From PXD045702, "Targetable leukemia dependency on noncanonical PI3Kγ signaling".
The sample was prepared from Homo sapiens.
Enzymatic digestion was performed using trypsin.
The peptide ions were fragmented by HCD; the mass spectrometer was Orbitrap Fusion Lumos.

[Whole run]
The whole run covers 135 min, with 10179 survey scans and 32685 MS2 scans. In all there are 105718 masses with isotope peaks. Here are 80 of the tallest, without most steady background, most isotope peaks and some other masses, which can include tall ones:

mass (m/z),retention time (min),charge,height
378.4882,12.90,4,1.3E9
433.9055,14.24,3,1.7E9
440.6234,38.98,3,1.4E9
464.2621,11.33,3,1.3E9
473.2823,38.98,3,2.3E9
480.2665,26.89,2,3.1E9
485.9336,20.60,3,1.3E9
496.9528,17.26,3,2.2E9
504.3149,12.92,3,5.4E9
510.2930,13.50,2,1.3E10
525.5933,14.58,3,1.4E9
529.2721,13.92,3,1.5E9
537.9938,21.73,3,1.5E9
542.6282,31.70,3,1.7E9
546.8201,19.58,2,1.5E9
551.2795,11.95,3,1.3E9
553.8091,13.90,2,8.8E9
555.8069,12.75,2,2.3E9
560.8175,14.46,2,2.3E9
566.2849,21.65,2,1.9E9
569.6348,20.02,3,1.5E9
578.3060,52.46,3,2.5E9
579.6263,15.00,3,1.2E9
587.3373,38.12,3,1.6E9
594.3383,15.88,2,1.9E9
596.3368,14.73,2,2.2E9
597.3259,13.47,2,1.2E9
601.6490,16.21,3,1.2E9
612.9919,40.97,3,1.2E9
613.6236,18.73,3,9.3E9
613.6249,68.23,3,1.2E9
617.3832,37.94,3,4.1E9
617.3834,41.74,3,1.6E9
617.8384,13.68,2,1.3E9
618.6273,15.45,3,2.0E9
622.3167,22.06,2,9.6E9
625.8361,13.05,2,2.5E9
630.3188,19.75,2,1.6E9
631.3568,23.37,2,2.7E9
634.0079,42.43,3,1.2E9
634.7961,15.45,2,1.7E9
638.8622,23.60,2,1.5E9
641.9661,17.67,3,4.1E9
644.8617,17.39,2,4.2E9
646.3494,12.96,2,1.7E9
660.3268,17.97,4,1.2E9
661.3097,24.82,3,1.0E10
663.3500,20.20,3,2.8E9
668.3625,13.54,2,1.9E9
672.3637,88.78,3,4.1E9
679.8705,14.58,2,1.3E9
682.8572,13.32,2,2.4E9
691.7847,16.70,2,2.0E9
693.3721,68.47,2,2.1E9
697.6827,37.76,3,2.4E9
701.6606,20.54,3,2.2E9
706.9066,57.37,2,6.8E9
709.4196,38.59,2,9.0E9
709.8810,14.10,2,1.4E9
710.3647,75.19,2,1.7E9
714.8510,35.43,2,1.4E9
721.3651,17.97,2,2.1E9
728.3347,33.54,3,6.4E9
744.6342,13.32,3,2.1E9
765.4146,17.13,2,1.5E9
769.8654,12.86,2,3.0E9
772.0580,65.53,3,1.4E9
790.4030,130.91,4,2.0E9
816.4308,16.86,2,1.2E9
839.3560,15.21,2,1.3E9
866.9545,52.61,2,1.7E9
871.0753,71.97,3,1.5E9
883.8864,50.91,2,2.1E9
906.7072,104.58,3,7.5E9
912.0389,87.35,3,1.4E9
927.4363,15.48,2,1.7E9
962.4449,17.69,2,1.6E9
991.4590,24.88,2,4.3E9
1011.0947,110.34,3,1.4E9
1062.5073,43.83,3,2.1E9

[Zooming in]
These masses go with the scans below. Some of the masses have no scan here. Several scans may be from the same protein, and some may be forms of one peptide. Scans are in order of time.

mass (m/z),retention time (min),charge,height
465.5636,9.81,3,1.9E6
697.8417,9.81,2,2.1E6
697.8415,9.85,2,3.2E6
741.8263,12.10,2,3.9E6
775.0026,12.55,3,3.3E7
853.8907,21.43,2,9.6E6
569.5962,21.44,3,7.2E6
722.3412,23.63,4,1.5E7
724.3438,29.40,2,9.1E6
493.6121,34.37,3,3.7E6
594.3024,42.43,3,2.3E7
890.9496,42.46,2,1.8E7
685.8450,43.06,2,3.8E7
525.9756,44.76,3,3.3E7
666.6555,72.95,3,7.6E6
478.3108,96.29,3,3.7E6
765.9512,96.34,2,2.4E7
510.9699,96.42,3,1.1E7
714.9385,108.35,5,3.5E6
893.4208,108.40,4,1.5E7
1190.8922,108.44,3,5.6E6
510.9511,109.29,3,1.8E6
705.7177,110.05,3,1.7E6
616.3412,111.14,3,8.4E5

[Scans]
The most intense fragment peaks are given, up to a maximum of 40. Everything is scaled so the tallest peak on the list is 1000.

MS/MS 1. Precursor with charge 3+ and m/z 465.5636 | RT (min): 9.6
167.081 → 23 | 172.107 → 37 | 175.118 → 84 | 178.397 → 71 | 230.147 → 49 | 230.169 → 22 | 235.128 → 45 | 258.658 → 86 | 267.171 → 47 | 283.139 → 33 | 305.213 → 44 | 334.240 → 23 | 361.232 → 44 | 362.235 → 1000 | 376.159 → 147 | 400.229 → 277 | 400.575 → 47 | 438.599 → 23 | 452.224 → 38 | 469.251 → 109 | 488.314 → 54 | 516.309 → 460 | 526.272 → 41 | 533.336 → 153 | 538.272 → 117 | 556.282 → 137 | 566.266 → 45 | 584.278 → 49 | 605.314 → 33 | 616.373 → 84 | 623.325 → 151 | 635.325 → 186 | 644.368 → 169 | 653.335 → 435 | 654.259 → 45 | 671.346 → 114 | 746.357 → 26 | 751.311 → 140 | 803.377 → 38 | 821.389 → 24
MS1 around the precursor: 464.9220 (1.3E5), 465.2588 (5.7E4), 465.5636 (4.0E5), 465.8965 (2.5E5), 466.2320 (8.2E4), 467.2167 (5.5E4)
Ions assigned: 175.118 is y1; 400.229 is y3; 654.259 is y5; 751.311 is y6; 376.159 is y6++; 362.235 is b1; 516.309 is b3; 644.368 is b4; 469.251 is y4-H3PO4; 235.128 is y4-H3PO4++; 556.282 is y5-H3PO4; 653.335 is y6-H3PO4; 334.240 is a1; 488.314 is a3; 616.373 is a4; 283.139 is int PGQ; 305.213 is cleaved tag
Matches:
#1 (+304.21)-GPGQPSS(+79.97)PQR 98%
Source protein: CD2 antigen cytoplasmic tail-binding protein 2 (CD2BP2, O95400)

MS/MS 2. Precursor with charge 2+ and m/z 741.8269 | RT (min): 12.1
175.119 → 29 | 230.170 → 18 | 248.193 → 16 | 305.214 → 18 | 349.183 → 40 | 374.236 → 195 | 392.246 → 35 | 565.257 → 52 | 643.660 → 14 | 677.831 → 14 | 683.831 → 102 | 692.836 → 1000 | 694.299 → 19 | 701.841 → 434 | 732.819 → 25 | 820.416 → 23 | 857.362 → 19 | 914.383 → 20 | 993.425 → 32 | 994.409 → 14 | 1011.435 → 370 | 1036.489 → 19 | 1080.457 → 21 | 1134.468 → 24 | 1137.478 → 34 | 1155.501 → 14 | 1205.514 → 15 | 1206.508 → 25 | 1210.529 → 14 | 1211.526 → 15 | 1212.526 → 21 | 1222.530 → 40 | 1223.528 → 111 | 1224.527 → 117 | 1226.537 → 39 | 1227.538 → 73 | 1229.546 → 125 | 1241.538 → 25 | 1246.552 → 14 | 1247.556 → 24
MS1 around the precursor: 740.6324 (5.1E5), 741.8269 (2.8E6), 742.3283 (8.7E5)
Ions assigned: 175.119 is y1; 349.183 is y3; 565.257 is y5; 694.299 is y6; 857.362 is y7; 914.383 is y8; 1011.435 is y9; 1134.468 is b7; 993.425 is y9-H2O; 994.409 is y9-NH3; 820.416 is b5-H3PO4; 1036.489 is b7-H3PO4; 692.836 is precursor-H3PO4++; 732.819 is precursor-H2O++; 305.214 is cleaved tag
Matches:
#1 (+304.21)-S(+79.97)PGYESESSR 99%
Source protein: Zinc finger protein 768 (ZNF768, Q9H5H4)

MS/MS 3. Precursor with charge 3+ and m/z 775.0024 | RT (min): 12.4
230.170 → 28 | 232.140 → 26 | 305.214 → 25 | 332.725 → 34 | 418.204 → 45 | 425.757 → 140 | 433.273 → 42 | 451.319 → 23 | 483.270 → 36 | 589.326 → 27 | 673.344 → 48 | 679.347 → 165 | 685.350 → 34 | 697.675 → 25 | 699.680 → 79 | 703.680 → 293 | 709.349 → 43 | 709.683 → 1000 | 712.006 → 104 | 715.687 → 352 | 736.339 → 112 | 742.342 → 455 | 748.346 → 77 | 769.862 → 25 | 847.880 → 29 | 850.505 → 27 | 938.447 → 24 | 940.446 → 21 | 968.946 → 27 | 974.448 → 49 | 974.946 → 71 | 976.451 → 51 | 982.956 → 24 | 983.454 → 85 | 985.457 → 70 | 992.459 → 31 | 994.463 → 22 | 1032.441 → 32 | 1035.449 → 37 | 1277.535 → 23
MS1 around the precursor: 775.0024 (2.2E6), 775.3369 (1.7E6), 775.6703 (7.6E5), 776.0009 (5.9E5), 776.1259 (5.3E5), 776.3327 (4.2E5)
Ions assigned: 451.319 is y1; 332.725 is y3++; 850.505 is y5; 425.757 is y5++; 483.270 is y6++; 433.273 is b1; 769.862 is y11-H3PO4++; 589.326 is b3-H3PO4; 742.342 is precursor-H3PO4+++; 305.214 is cleaved tag
Matches:
#1 (+304.21)-QSS(+79.97)SEQC(+57.02)S(+79.97)DGEGRK(+304.21) 25%
#2 (+304.21)-QSS(+79.97)S(+79.97)EQC(+57.02)SDGEGRK(+304.21) 25%
#3 (+304.21)-QS(+79.97)SSEQC(+57.02)S(+79.97)DGEGRK(+304.21) 20%
#4 (+304.21)-QS(+79.97)SS(+79.97)EQC(+57.02)SDGEGRK(+304.21) 20%
The fragments leave the site open.
Source protein: Isoform 2 of TBC1 domain family member 4 (TBC1D4, O60343-2)

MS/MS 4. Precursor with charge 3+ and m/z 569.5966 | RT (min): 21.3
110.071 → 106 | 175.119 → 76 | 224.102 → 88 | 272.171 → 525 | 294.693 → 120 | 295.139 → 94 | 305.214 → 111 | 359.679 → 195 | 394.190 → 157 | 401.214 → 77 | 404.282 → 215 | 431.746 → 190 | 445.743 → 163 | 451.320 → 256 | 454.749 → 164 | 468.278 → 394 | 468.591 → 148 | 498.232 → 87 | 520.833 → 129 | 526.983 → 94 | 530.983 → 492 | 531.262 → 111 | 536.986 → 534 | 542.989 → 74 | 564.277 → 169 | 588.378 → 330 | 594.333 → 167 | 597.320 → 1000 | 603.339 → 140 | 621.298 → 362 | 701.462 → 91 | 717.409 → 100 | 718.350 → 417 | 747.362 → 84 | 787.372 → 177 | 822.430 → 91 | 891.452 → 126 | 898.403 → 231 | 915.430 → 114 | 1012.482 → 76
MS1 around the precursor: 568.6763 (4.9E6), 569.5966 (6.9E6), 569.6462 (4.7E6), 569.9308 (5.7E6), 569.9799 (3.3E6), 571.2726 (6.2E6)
Ions assigned: 175.119 is y1; 272.171 is y2; 401.214 is y3; 564.277 is y4; 621.298 is y5; 718.350 is y6; 359.679 is y6++; 468.278 is b1; 597.320 is b2; 822.430 is b4; 787.372 is y7-H3PO4; 394.190 is y7-H3PO4++; 915.430 is y8-H3PO4; 1012.482 is y9-H3PO4; 891.452 is b5-H3PO4; 305.214 is cleaved tag
Matches:
#1 (+304.21)-YEPQS(+79.97)PGYEPR 99%
Source protein: Zinc finger protein 768 (ZNF768, Q9H5H4)

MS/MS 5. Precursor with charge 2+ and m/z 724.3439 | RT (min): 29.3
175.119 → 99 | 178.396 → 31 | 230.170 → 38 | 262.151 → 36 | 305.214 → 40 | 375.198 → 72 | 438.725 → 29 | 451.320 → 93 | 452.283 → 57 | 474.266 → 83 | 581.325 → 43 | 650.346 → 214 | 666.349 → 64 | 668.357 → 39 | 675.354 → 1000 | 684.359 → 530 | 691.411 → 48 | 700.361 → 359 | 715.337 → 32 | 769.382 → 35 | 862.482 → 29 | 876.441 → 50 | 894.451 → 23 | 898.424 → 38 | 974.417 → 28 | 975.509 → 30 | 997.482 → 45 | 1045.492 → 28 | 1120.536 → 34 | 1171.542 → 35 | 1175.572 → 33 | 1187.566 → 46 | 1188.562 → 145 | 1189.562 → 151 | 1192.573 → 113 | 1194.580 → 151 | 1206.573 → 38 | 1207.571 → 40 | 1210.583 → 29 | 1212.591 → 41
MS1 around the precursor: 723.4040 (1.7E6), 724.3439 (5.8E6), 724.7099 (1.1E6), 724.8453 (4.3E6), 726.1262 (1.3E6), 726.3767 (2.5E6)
Ions assigned: 175.119 is y1; 375.198 is y3; 474.266 is y4; 700.361 is y6; 452.283 is b1; 581.325 is b2; 974.417 is b5; 769.382 is y7-H3PO4; 898.424 is y8-H3PO4; 650.346 is b3-H3PO4; 876.441 is b5-H3PO4; 975.509 is b6-H3PO4; 675.354 is precursor-H3PO4++; 715.337 is precursor-H2O++; 305.214 is cleaved tag
Matches:
#1 (+304.21)-FES(+79.97)PEVAER 99%
Source protein: Heterogeneous nuclear ribonucleoprotein M (HNRNPM, P52272)

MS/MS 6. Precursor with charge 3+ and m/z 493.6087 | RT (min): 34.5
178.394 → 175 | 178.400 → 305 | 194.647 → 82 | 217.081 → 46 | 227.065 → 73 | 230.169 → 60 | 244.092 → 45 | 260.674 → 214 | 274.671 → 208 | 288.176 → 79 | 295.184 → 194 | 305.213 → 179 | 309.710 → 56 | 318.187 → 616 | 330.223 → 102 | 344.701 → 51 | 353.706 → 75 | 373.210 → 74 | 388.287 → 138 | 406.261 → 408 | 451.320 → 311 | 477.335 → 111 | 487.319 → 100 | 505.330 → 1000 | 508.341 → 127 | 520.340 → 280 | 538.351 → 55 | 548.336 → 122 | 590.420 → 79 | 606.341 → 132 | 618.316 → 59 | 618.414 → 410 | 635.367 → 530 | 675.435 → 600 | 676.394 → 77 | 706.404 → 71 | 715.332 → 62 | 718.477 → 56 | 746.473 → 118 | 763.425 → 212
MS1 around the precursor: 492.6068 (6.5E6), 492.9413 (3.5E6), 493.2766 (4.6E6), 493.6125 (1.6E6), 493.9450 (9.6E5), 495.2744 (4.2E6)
Ions assigned: 451.320 is y1; 618.316 is y2; 406.261 is b1; 505.330 is b2; 618.414 is b3; 675.435 is b4; 746.473 is b5; 520.340 is y2-H3PO4; 260.674 is y2-H3PO4++; 635.367 is y3-H3PO4; 715.332 is y3-H2O; 318.187 is y3-H3PO4++; 706.404 is y4-H3PO4; 353.706 is y4-H3PO4++; 763.425 is y5-H3PO4; 487.319 is b2-H2O; 477.335 is a2; 590.420 is a3; 718.477 is a5; 244.092 is int GAD; 305.213 is cleaved tag
Matches:
#1 (+304.21)-TVLGADS(+79.97)K(+304.21) 99%
Source protein: Holliday junction recognition protein (HJURP, Q8NCD3)

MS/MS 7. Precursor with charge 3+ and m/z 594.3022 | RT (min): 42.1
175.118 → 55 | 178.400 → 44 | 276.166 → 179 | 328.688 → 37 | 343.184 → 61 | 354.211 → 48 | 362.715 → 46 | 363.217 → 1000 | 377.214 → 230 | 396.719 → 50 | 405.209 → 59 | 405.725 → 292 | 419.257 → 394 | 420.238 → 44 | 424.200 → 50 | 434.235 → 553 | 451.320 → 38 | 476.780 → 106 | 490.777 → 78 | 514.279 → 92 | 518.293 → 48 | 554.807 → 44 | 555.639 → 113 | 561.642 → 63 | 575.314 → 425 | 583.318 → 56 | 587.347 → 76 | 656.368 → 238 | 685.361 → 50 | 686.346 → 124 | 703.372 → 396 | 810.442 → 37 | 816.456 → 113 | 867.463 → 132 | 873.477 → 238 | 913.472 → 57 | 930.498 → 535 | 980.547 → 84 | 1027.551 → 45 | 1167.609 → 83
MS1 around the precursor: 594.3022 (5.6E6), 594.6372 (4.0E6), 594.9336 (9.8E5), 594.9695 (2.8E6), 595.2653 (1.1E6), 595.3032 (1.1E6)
Ions assigned: 175.118 is y1; 276.166 is y2; 405.209 is y3; 518.293 is y4; 575.314 is y5; 703.372 is y6; 816.456 is y7; 873.477 is y8; 930.498 is y9; 1027.551 is y10; 514.279 is y10++; 419.257 is b2; 587.347 is b4; 685.361 is y6-H2O; 686.346 is y6-NH3; 343.184 is y6-H2O++; 913.472 is y9-NH3; 1167.609 is y12-H3PO4; 656.368 is b5-H3PO4; 810.442 is b7-H3PO4; 867.463 is b8-H3PO4; 980.547 is b9-H3PO4; 561.642 is precursor-H3PO4+++
Matches:
#1 (+304.21)-GGPAS(+79.97)PGGLQGLETR 99%
Source protein: Holliday junction recognition protein (HJURP, Q8NCD3)

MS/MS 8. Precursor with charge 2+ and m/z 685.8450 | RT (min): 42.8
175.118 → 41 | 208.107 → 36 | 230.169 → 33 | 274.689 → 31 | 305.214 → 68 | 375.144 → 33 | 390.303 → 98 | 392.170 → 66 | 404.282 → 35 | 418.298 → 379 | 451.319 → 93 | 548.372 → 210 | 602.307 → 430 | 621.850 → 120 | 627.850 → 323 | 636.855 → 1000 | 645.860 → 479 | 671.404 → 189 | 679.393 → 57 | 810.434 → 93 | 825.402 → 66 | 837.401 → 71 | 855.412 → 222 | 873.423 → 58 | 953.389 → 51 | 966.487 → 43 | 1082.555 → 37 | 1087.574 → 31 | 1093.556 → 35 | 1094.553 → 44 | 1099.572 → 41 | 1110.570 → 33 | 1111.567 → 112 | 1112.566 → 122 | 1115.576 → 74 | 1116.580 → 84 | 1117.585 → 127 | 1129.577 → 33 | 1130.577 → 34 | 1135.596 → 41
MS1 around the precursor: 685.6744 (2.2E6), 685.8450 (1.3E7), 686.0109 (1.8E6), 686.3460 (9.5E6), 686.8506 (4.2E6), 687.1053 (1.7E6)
Ions assigned: 175.118 is y1; 392.170 is y3; 602.307 is y5; 953.389 is y8; 418.298 is b1; 375.144 is y3-NH3; 855.412 is y8-H3PO4; 671.404 is b4-H3PO4; 390.303 is a1; 636.855 is precursor-H3PO4++; 305.214 is cleaved tag
Matches:
#1 (+304.21)-LPSS(+79.97)PLGC(+57.02)R 95%
#2 (+304.21)-LPS(+79.97)SPLGC(+57.02)R 5%
The fragments leave the site open.
Source protein: Holliday junction recognition protein (HJURP, Q8NCD3)

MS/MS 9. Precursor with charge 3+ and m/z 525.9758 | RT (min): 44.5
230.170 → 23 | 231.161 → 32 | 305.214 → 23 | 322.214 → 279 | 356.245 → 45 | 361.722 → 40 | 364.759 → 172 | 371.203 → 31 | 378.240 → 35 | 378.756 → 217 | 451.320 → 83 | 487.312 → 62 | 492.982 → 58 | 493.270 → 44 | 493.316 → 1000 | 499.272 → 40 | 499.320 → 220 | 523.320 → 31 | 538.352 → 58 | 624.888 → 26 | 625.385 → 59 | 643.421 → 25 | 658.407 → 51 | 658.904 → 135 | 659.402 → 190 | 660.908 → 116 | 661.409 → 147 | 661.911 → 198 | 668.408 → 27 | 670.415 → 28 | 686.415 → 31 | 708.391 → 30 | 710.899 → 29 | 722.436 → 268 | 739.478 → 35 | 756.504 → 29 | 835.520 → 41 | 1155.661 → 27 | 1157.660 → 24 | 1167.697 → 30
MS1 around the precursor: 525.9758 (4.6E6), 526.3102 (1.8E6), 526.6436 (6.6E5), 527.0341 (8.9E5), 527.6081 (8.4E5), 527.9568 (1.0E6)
Ions assigned: 451.320 is y1; 538.352 is y2; 625.385 is y3; 722.436 is y4; 361.722 is y4++; 835.520 is y5; 231.161 is b1++; 371.203 is b3++; 643.421 is b3-H3PO4; 322.214 is b3-H3PO4++; 756.504 is b4-H3PO4; 378.756 is b4-H3PO4++; 493.316 is precursor-H3PO4+++; 305.214 is cleaved tag
Matches:
#1 (+304.21)-RLS(+79.97)LPSSK(+304.21) 99%
Source protein: Holliday junction recognition protein (HJURP, Q8NCD3)

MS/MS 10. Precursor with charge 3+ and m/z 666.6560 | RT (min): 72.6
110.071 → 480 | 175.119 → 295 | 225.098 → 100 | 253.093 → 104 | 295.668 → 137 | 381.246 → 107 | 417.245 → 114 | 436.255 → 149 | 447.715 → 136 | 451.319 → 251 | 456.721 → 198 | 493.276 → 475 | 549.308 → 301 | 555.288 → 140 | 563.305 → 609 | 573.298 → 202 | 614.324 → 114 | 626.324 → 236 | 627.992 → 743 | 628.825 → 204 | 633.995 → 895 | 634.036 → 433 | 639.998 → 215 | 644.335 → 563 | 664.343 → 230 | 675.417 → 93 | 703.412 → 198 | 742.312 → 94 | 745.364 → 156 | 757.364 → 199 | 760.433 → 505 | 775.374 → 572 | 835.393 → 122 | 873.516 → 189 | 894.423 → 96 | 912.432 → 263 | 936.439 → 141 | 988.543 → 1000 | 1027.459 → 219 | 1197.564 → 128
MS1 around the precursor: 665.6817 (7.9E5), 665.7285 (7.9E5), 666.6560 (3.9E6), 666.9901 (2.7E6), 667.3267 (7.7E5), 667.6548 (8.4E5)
Ions assigned: 175.119 is y1; 417.245 is y3; 742.312 is y6; 436.255 is b1; 493.276 is b2; 703.412 is b4; 760.433 is b5; 873.516 is b6; 988.543 is b7; 563.305 is b8++; 628.825 is b9++; 664.343 is b10++; 573.298 is y5-H3PO4; 644.335 is y6-H3PO4; 775.374 is y7-H3PO4; 456.721 is y8-H3PO4++; 1027.459 is y9-H3PO4; 1197.564 is y11-H3PO4; 675.417 is a4; 633.995 is precursor-H3PO4+++; 225.098 is int DH-CO; 253.093 is int DH; 381.246 is int PLGL; 110.071 is imm H
Matches:
#1 (+304.21)-MGPLGLDHMASS(+79.97)IER 80%
#2 (+304.21)-MGPLGLDHMAS(+79.97)SIER 15%
The fragments leave the site open.
Source protein: Heterogeneous nuclear ribonucleoprotein M (HNRNPM, P52272)

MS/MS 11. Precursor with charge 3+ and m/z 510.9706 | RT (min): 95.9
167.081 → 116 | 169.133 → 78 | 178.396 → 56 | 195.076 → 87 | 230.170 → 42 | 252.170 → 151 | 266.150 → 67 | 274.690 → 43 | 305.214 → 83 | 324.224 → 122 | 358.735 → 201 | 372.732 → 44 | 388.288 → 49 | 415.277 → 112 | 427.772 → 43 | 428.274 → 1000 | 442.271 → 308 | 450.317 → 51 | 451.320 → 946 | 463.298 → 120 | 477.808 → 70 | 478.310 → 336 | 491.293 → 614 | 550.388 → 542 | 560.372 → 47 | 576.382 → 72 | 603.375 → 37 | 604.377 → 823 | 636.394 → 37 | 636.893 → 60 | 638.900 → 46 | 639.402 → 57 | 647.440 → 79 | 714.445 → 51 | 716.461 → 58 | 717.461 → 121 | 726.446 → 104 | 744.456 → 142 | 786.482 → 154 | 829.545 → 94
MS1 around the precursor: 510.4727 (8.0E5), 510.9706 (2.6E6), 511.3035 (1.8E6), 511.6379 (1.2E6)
Ions assigned: 451.320 is y1; 550.388 is y2; 647.440 is y3; 324.224 is y3++; 491.293 is b1; 604.377 is b2; 717.461 is b3; 716.461 is y4-H3PO4; 358.735 is y4-H3PO4++; 829.545 is y5-H3PO4; 415.277 is y5-H3PO4++; 786.482 is b4-H3PO4; 463.298 is a1; 576.382 is a2; 478.310 is precursor-H3PO4+++; 305.214 is cleaved tag
Matches:
#1 (+304.21)-WLIS(+79.97)PVK(+304.21) 99%
Source protein: Holliday junction recognition protein (HJURP, Q8NCD3)

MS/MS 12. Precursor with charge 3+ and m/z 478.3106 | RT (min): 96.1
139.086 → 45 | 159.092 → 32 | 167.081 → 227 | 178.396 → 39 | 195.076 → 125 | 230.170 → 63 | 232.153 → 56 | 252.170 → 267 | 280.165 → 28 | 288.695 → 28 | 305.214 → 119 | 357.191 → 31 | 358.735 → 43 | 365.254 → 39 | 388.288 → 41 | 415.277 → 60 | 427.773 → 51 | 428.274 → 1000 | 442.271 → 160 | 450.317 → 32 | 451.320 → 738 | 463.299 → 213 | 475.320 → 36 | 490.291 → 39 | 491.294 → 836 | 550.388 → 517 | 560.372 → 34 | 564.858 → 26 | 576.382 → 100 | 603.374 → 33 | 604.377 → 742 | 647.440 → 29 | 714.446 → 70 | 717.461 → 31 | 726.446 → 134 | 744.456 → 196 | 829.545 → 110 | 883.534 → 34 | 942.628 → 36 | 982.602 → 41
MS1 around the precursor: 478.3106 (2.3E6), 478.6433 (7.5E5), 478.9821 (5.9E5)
Against scan 11, this peptide measures about 97.98 Da lighter. The peaks in common include that scan's b1, b2, b3, y1, y2 and y3.
Ions assigned: 451.320 is y1; 550.388 is y2; 647.440 is y3; 358.735 is y4++; 829.545 is y5; 415.277 is y5++; 942.628 is y6; 491.294 is b1; 604.377 is b2; 717.461 is b3; 883.534 is b5; 982.602 is b6; 463.299 is a1; 576.382 is a2; 139.086 is int S(-18.01)P-CO; 167.081 is int S(-18.01)P; 280.165 is int IS(-18.01)P; 159.092 is imm W; 305.214 is cleaved tag
Matches:
#1 (+304.21)-WLIS(-18.01)PVK(+304.21) 90%
Source protein: Holliday junction recognition protein (HJURP, Q8NCD3)

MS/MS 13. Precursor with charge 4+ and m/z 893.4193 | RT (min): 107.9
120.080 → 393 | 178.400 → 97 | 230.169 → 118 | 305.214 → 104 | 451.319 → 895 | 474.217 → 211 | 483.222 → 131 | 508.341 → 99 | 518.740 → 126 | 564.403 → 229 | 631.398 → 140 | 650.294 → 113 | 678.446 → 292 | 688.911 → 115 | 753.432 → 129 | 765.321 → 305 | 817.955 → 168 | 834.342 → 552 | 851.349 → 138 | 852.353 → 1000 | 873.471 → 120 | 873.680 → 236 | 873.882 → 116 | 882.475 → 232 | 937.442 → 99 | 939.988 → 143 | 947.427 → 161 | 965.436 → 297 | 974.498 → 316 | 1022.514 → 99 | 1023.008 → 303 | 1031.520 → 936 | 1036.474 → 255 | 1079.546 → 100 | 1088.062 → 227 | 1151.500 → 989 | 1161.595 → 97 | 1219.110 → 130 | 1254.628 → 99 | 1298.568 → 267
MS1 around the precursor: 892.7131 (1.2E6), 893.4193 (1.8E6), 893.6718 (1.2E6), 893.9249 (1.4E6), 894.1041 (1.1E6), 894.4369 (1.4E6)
Ions assigned: 451.319 is y1; 564.403 is y2; 678.446 is y3; 631.398 is y8++; 688.911 is y9++; 753.432 is y10++; 817.955 is y11++; 882.475 is y12++; 939.988 is y13++; 650.294 is b3; 765.321 is b4; 852.353 is b5; 965.436 is b6; 1036.474 is b7; 1151.500 is b8; 1298.568 is b9; 873.471 is y12-H2O++; 974.498 is y14-H3PO4++; 1031.520 is y15-H3PO4++; 1088.062 is y16-H3PO4++; 1161.595 is y17-H3PO4++; 1219.110 is y18-H3PO4++; 1254.628 is y19-H3PO4++; 834.342 is b5-H2O; 947.427 is b6-H2O; 937.442 is a6; 120.080 is imm F; 305.214 is cleaved tag
Matches:
#1 (+304.21)-DDDDSIADFLNS(+79.97)DEEEDRVSLQNLK(+304.21) 99%
Source protein: Zinc finger HIT domain-containing protein 3 (ZNHIT3, Q15649)

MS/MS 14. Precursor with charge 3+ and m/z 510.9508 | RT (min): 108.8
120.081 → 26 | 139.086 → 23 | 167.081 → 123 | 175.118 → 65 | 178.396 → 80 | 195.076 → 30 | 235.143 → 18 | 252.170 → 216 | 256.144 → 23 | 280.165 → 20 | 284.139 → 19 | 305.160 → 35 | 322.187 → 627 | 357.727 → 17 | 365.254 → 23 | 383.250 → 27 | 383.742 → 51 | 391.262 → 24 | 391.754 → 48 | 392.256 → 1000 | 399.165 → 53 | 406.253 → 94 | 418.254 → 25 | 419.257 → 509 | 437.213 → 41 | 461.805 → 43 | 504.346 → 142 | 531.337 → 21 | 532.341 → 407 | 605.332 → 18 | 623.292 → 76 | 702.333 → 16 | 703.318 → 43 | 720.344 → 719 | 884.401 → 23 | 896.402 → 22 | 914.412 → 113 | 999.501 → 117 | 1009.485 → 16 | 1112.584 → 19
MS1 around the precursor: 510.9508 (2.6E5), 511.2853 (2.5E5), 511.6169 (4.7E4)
Ions assigned: none
Matches: no confident match

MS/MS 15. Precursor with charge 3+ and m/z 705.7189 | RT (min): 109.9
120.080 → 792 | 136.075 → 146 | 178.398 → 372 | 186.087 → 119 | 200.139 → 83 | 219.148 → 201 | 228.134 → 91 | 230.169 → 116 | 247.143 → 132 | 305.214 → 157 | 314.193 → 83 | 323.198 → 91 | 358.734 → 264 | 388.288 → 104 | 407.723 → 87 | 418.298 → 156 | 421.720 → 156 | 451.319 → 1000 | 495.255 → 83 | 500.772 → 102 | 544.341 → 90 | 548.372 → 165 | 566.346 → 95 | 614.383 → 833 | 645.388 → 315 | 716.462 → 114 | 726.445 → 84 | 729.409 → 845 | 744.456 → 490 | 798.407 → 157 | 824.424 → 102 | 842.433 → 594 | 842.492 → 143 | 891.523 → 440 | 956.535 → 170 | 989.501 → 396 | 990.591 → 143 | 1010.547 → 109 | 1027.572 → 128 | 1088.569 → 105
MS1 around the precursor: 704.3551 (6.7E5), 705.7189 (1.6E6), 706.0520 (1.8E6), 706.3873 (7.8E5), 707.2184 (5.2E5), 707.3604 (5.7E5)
Ions assigned: 451.319 is y1; 614.383 is y2; 729.409 is y3; 842.492 is y4; 956.535 is y5; 1027.572 is y6; 418.298 is b1; 842.433 is b5; 989.501 is b6; 1088.569 is b7; 1010.547 is y6-NH3; 544.341 is b3-H3PO4; 645.388 is b4-H3PO4; 744.456 is b5-H3PO4; 824.424 is b5-H2O; 891.523 is b6-H3PO4; 990.591 is b7-H3PO4; 186.087 is int AN; 200.139 is int NL-CO; 219.148 is int VF-CO; 228.134 is int NL; 247.143 is int VF; 120.080 is imm F; 136.075 is imm Y; 305.214 is cleaved tag
Matches:
#1 (+304.21)-LGS(+79.97)TVFVANLDYK(+304.21) 98%
Source protein: Heterogeneous nuclear ribonucleoprotein M (HNRNPM, P52272)

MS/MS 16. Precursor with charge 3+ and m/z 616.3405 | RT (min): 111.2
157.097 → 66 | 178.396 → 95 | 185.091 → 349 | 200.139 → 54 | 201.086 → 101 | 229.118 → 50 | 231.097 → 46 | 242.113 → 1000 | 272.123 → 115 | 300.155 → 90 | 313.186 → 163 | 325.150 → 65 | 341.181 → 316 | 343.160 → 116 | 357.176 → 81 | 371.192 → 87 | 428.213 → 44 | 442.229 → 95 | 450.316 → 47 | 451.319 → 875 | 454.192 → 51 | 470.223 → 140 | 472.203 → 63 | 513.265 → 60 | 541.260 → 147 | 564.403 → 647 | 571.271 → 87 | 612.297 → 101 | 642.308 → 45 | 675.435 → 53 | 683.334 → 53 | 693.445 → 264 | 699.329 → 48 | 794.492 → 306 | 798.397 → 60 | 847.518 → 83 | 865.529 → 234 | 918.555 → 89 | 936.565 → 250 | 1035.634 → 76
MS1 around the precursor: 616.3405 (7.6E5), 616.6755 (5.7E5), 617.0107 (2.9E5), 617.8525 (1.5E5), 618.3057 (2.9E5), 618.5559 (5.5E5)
Ions assigned: 451.319 is y1; 564.403 is y2; 693.445 is y3; 794.492 is y4; 865.529 is y5; 936.565 is y6; 1035.634 is y7; 185.091 is b2; 242.113 is b3; 341.181 is b4; 470.223 is b5; 541.260 is b6; 612.297 is b7; 683.334 is b8; 675.435 is y3-H2O; 847.518 is y5-H2O; 918.555 is y6-H2O; 157.097 is a2; 313.186 is a4; 442.229 is a5; 513.265 is a6; 201.086 is int EA; 229.118 is int VE; 231.097 is int TE; 272.123 is int EAA; 300.155 is int VEA; 343.160 is int EAAA; 357.176 is int AGVE; 371.192 is int VEAA
Matches:
#1 (+42.01)-AAGVEAAAEVAATEIK(+304.21) 99%
Source protein: Heterogeneous nuclear ribonucleoprotein M (HNRNPM, P52272)

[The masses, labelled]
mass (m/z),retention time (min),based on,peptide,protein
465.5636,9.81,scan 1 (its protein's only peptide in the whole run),(+304.21)-GPGQPSS(+79.97)PQR,CD2BP2 (rests on one peptide)
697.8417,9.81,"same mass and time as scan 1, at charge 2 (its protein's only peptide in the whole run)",(+304.21)-GPGQPSS(+79.97)PQR,CD2BP2 (rests on one peptide)
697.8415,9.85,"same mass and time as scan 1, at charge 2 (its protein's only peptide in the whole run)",(+304.21)-GPGQPSS(+79.97)PQR,CD2BP2 (rests on one peptide)
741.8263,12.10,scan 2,(+304.21)-S(+79.97)PGYESESSR,ZNF768
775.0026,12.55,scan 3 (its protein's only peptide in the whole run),(+304.21)-QSS(+79.97)SEQC(+57.02)S(+79.97)DGEGRK(+304.21) (site uncertain),TBC1D4 (rests on one peptide)
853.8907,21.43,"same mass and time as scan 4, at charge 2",(+304.21)-YEPQS(+79.97)PGYEPR,ZNF768
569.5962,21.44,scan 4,(+304.21)-YEPQS(+79.97)PGYEPR,ZNF768
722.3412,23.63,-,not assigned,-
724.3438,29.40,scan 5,(+304.21)-FES(+79.97)PEVAER,HNRNPM
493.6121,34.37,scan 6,(+304.21)-TVLGADS(+79.97)K(+304.21),HJURP
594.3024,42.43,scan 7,(+304.21)-GGPAS(+79.97)PGGLQGLETR,HJURP
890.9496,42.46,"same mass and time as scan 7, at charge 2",(+304.21)-GGPAS(+79.97)PGGLQGLETR,HJURP
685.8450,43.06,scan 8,(+304.21)-LPSS(+79.97)PLGC(+57.02)R (site uncertain),HJURP
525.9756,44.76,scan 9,(+304.21)-RLS(+79.97)LPSSK(+304.21),HJURP
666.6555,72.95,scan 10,(+304.21)-MGPLGLDHMASS(+79.97)IER (site uncertain),HNRNPM
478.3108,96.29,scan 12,(+304.21)-WLIS(-18.01)PVK(+304.21),HJURP
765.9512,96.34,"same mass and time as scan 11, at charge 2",(+304.21)-WLIS(+79.97)PVK(+304.21),HJURP
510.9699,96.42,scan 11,(+304.21)-WLIS(+79.97)PVK(+304.21),HJURP
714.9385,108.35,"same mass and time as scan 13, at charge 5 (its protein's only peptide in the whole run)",(+304.21)-DDDDSIADFLNS(+79.97)DEEEDRVSLQNLK(+304.21),ZNHIT3 (rests on one peptide)
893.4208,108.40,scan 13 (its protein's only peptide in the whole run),(+304.21)-DDDDSIADFLNS(+79.97)DEEEDRVSLQNLK(+304.21),ZNHIT3 (rests on one peptide)
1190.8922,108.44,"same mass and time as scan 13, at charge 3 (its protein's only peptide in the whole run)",(+304.21)-DDDDSIADFLNS(+79.97)DEEEDRVSLQNLK(+304.21),ZNHIT3 (rests on one peptide)
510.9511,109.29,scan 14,not assigned,-
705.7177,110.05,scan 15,(+304.21)-LGS(+79.97)TVFVANLDYK(+304.21),HNRNPM
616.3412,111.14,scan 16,(+42.01)-AAGVEAAAEVAATEIK(+304.21),HNRNPM

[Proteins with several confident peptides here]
- Scans 2 and 4: 2 peptides of Zinc finger protein 768 (ZNF768, Q9H5H4). These scans cover residues 121-131 and 139-148 of its 540 residues.
- Scans 5, 10, 15 and 16: 4 peptides of Heterogeneous nuclear ribonucleoprotein M (HNRNPM, P52272). These scans cover residues 2-17, 202-214, 457-471 and 699-707 of its 730 residues.
- Scans 6, 7, 8, 9, 11 and 12: 5 peptides of Holliday junction recognition protein (HJURP, Q8NCD3). These scans cover residues 108-115, 409-415, 469-491 and 639-647 of its 748 residues.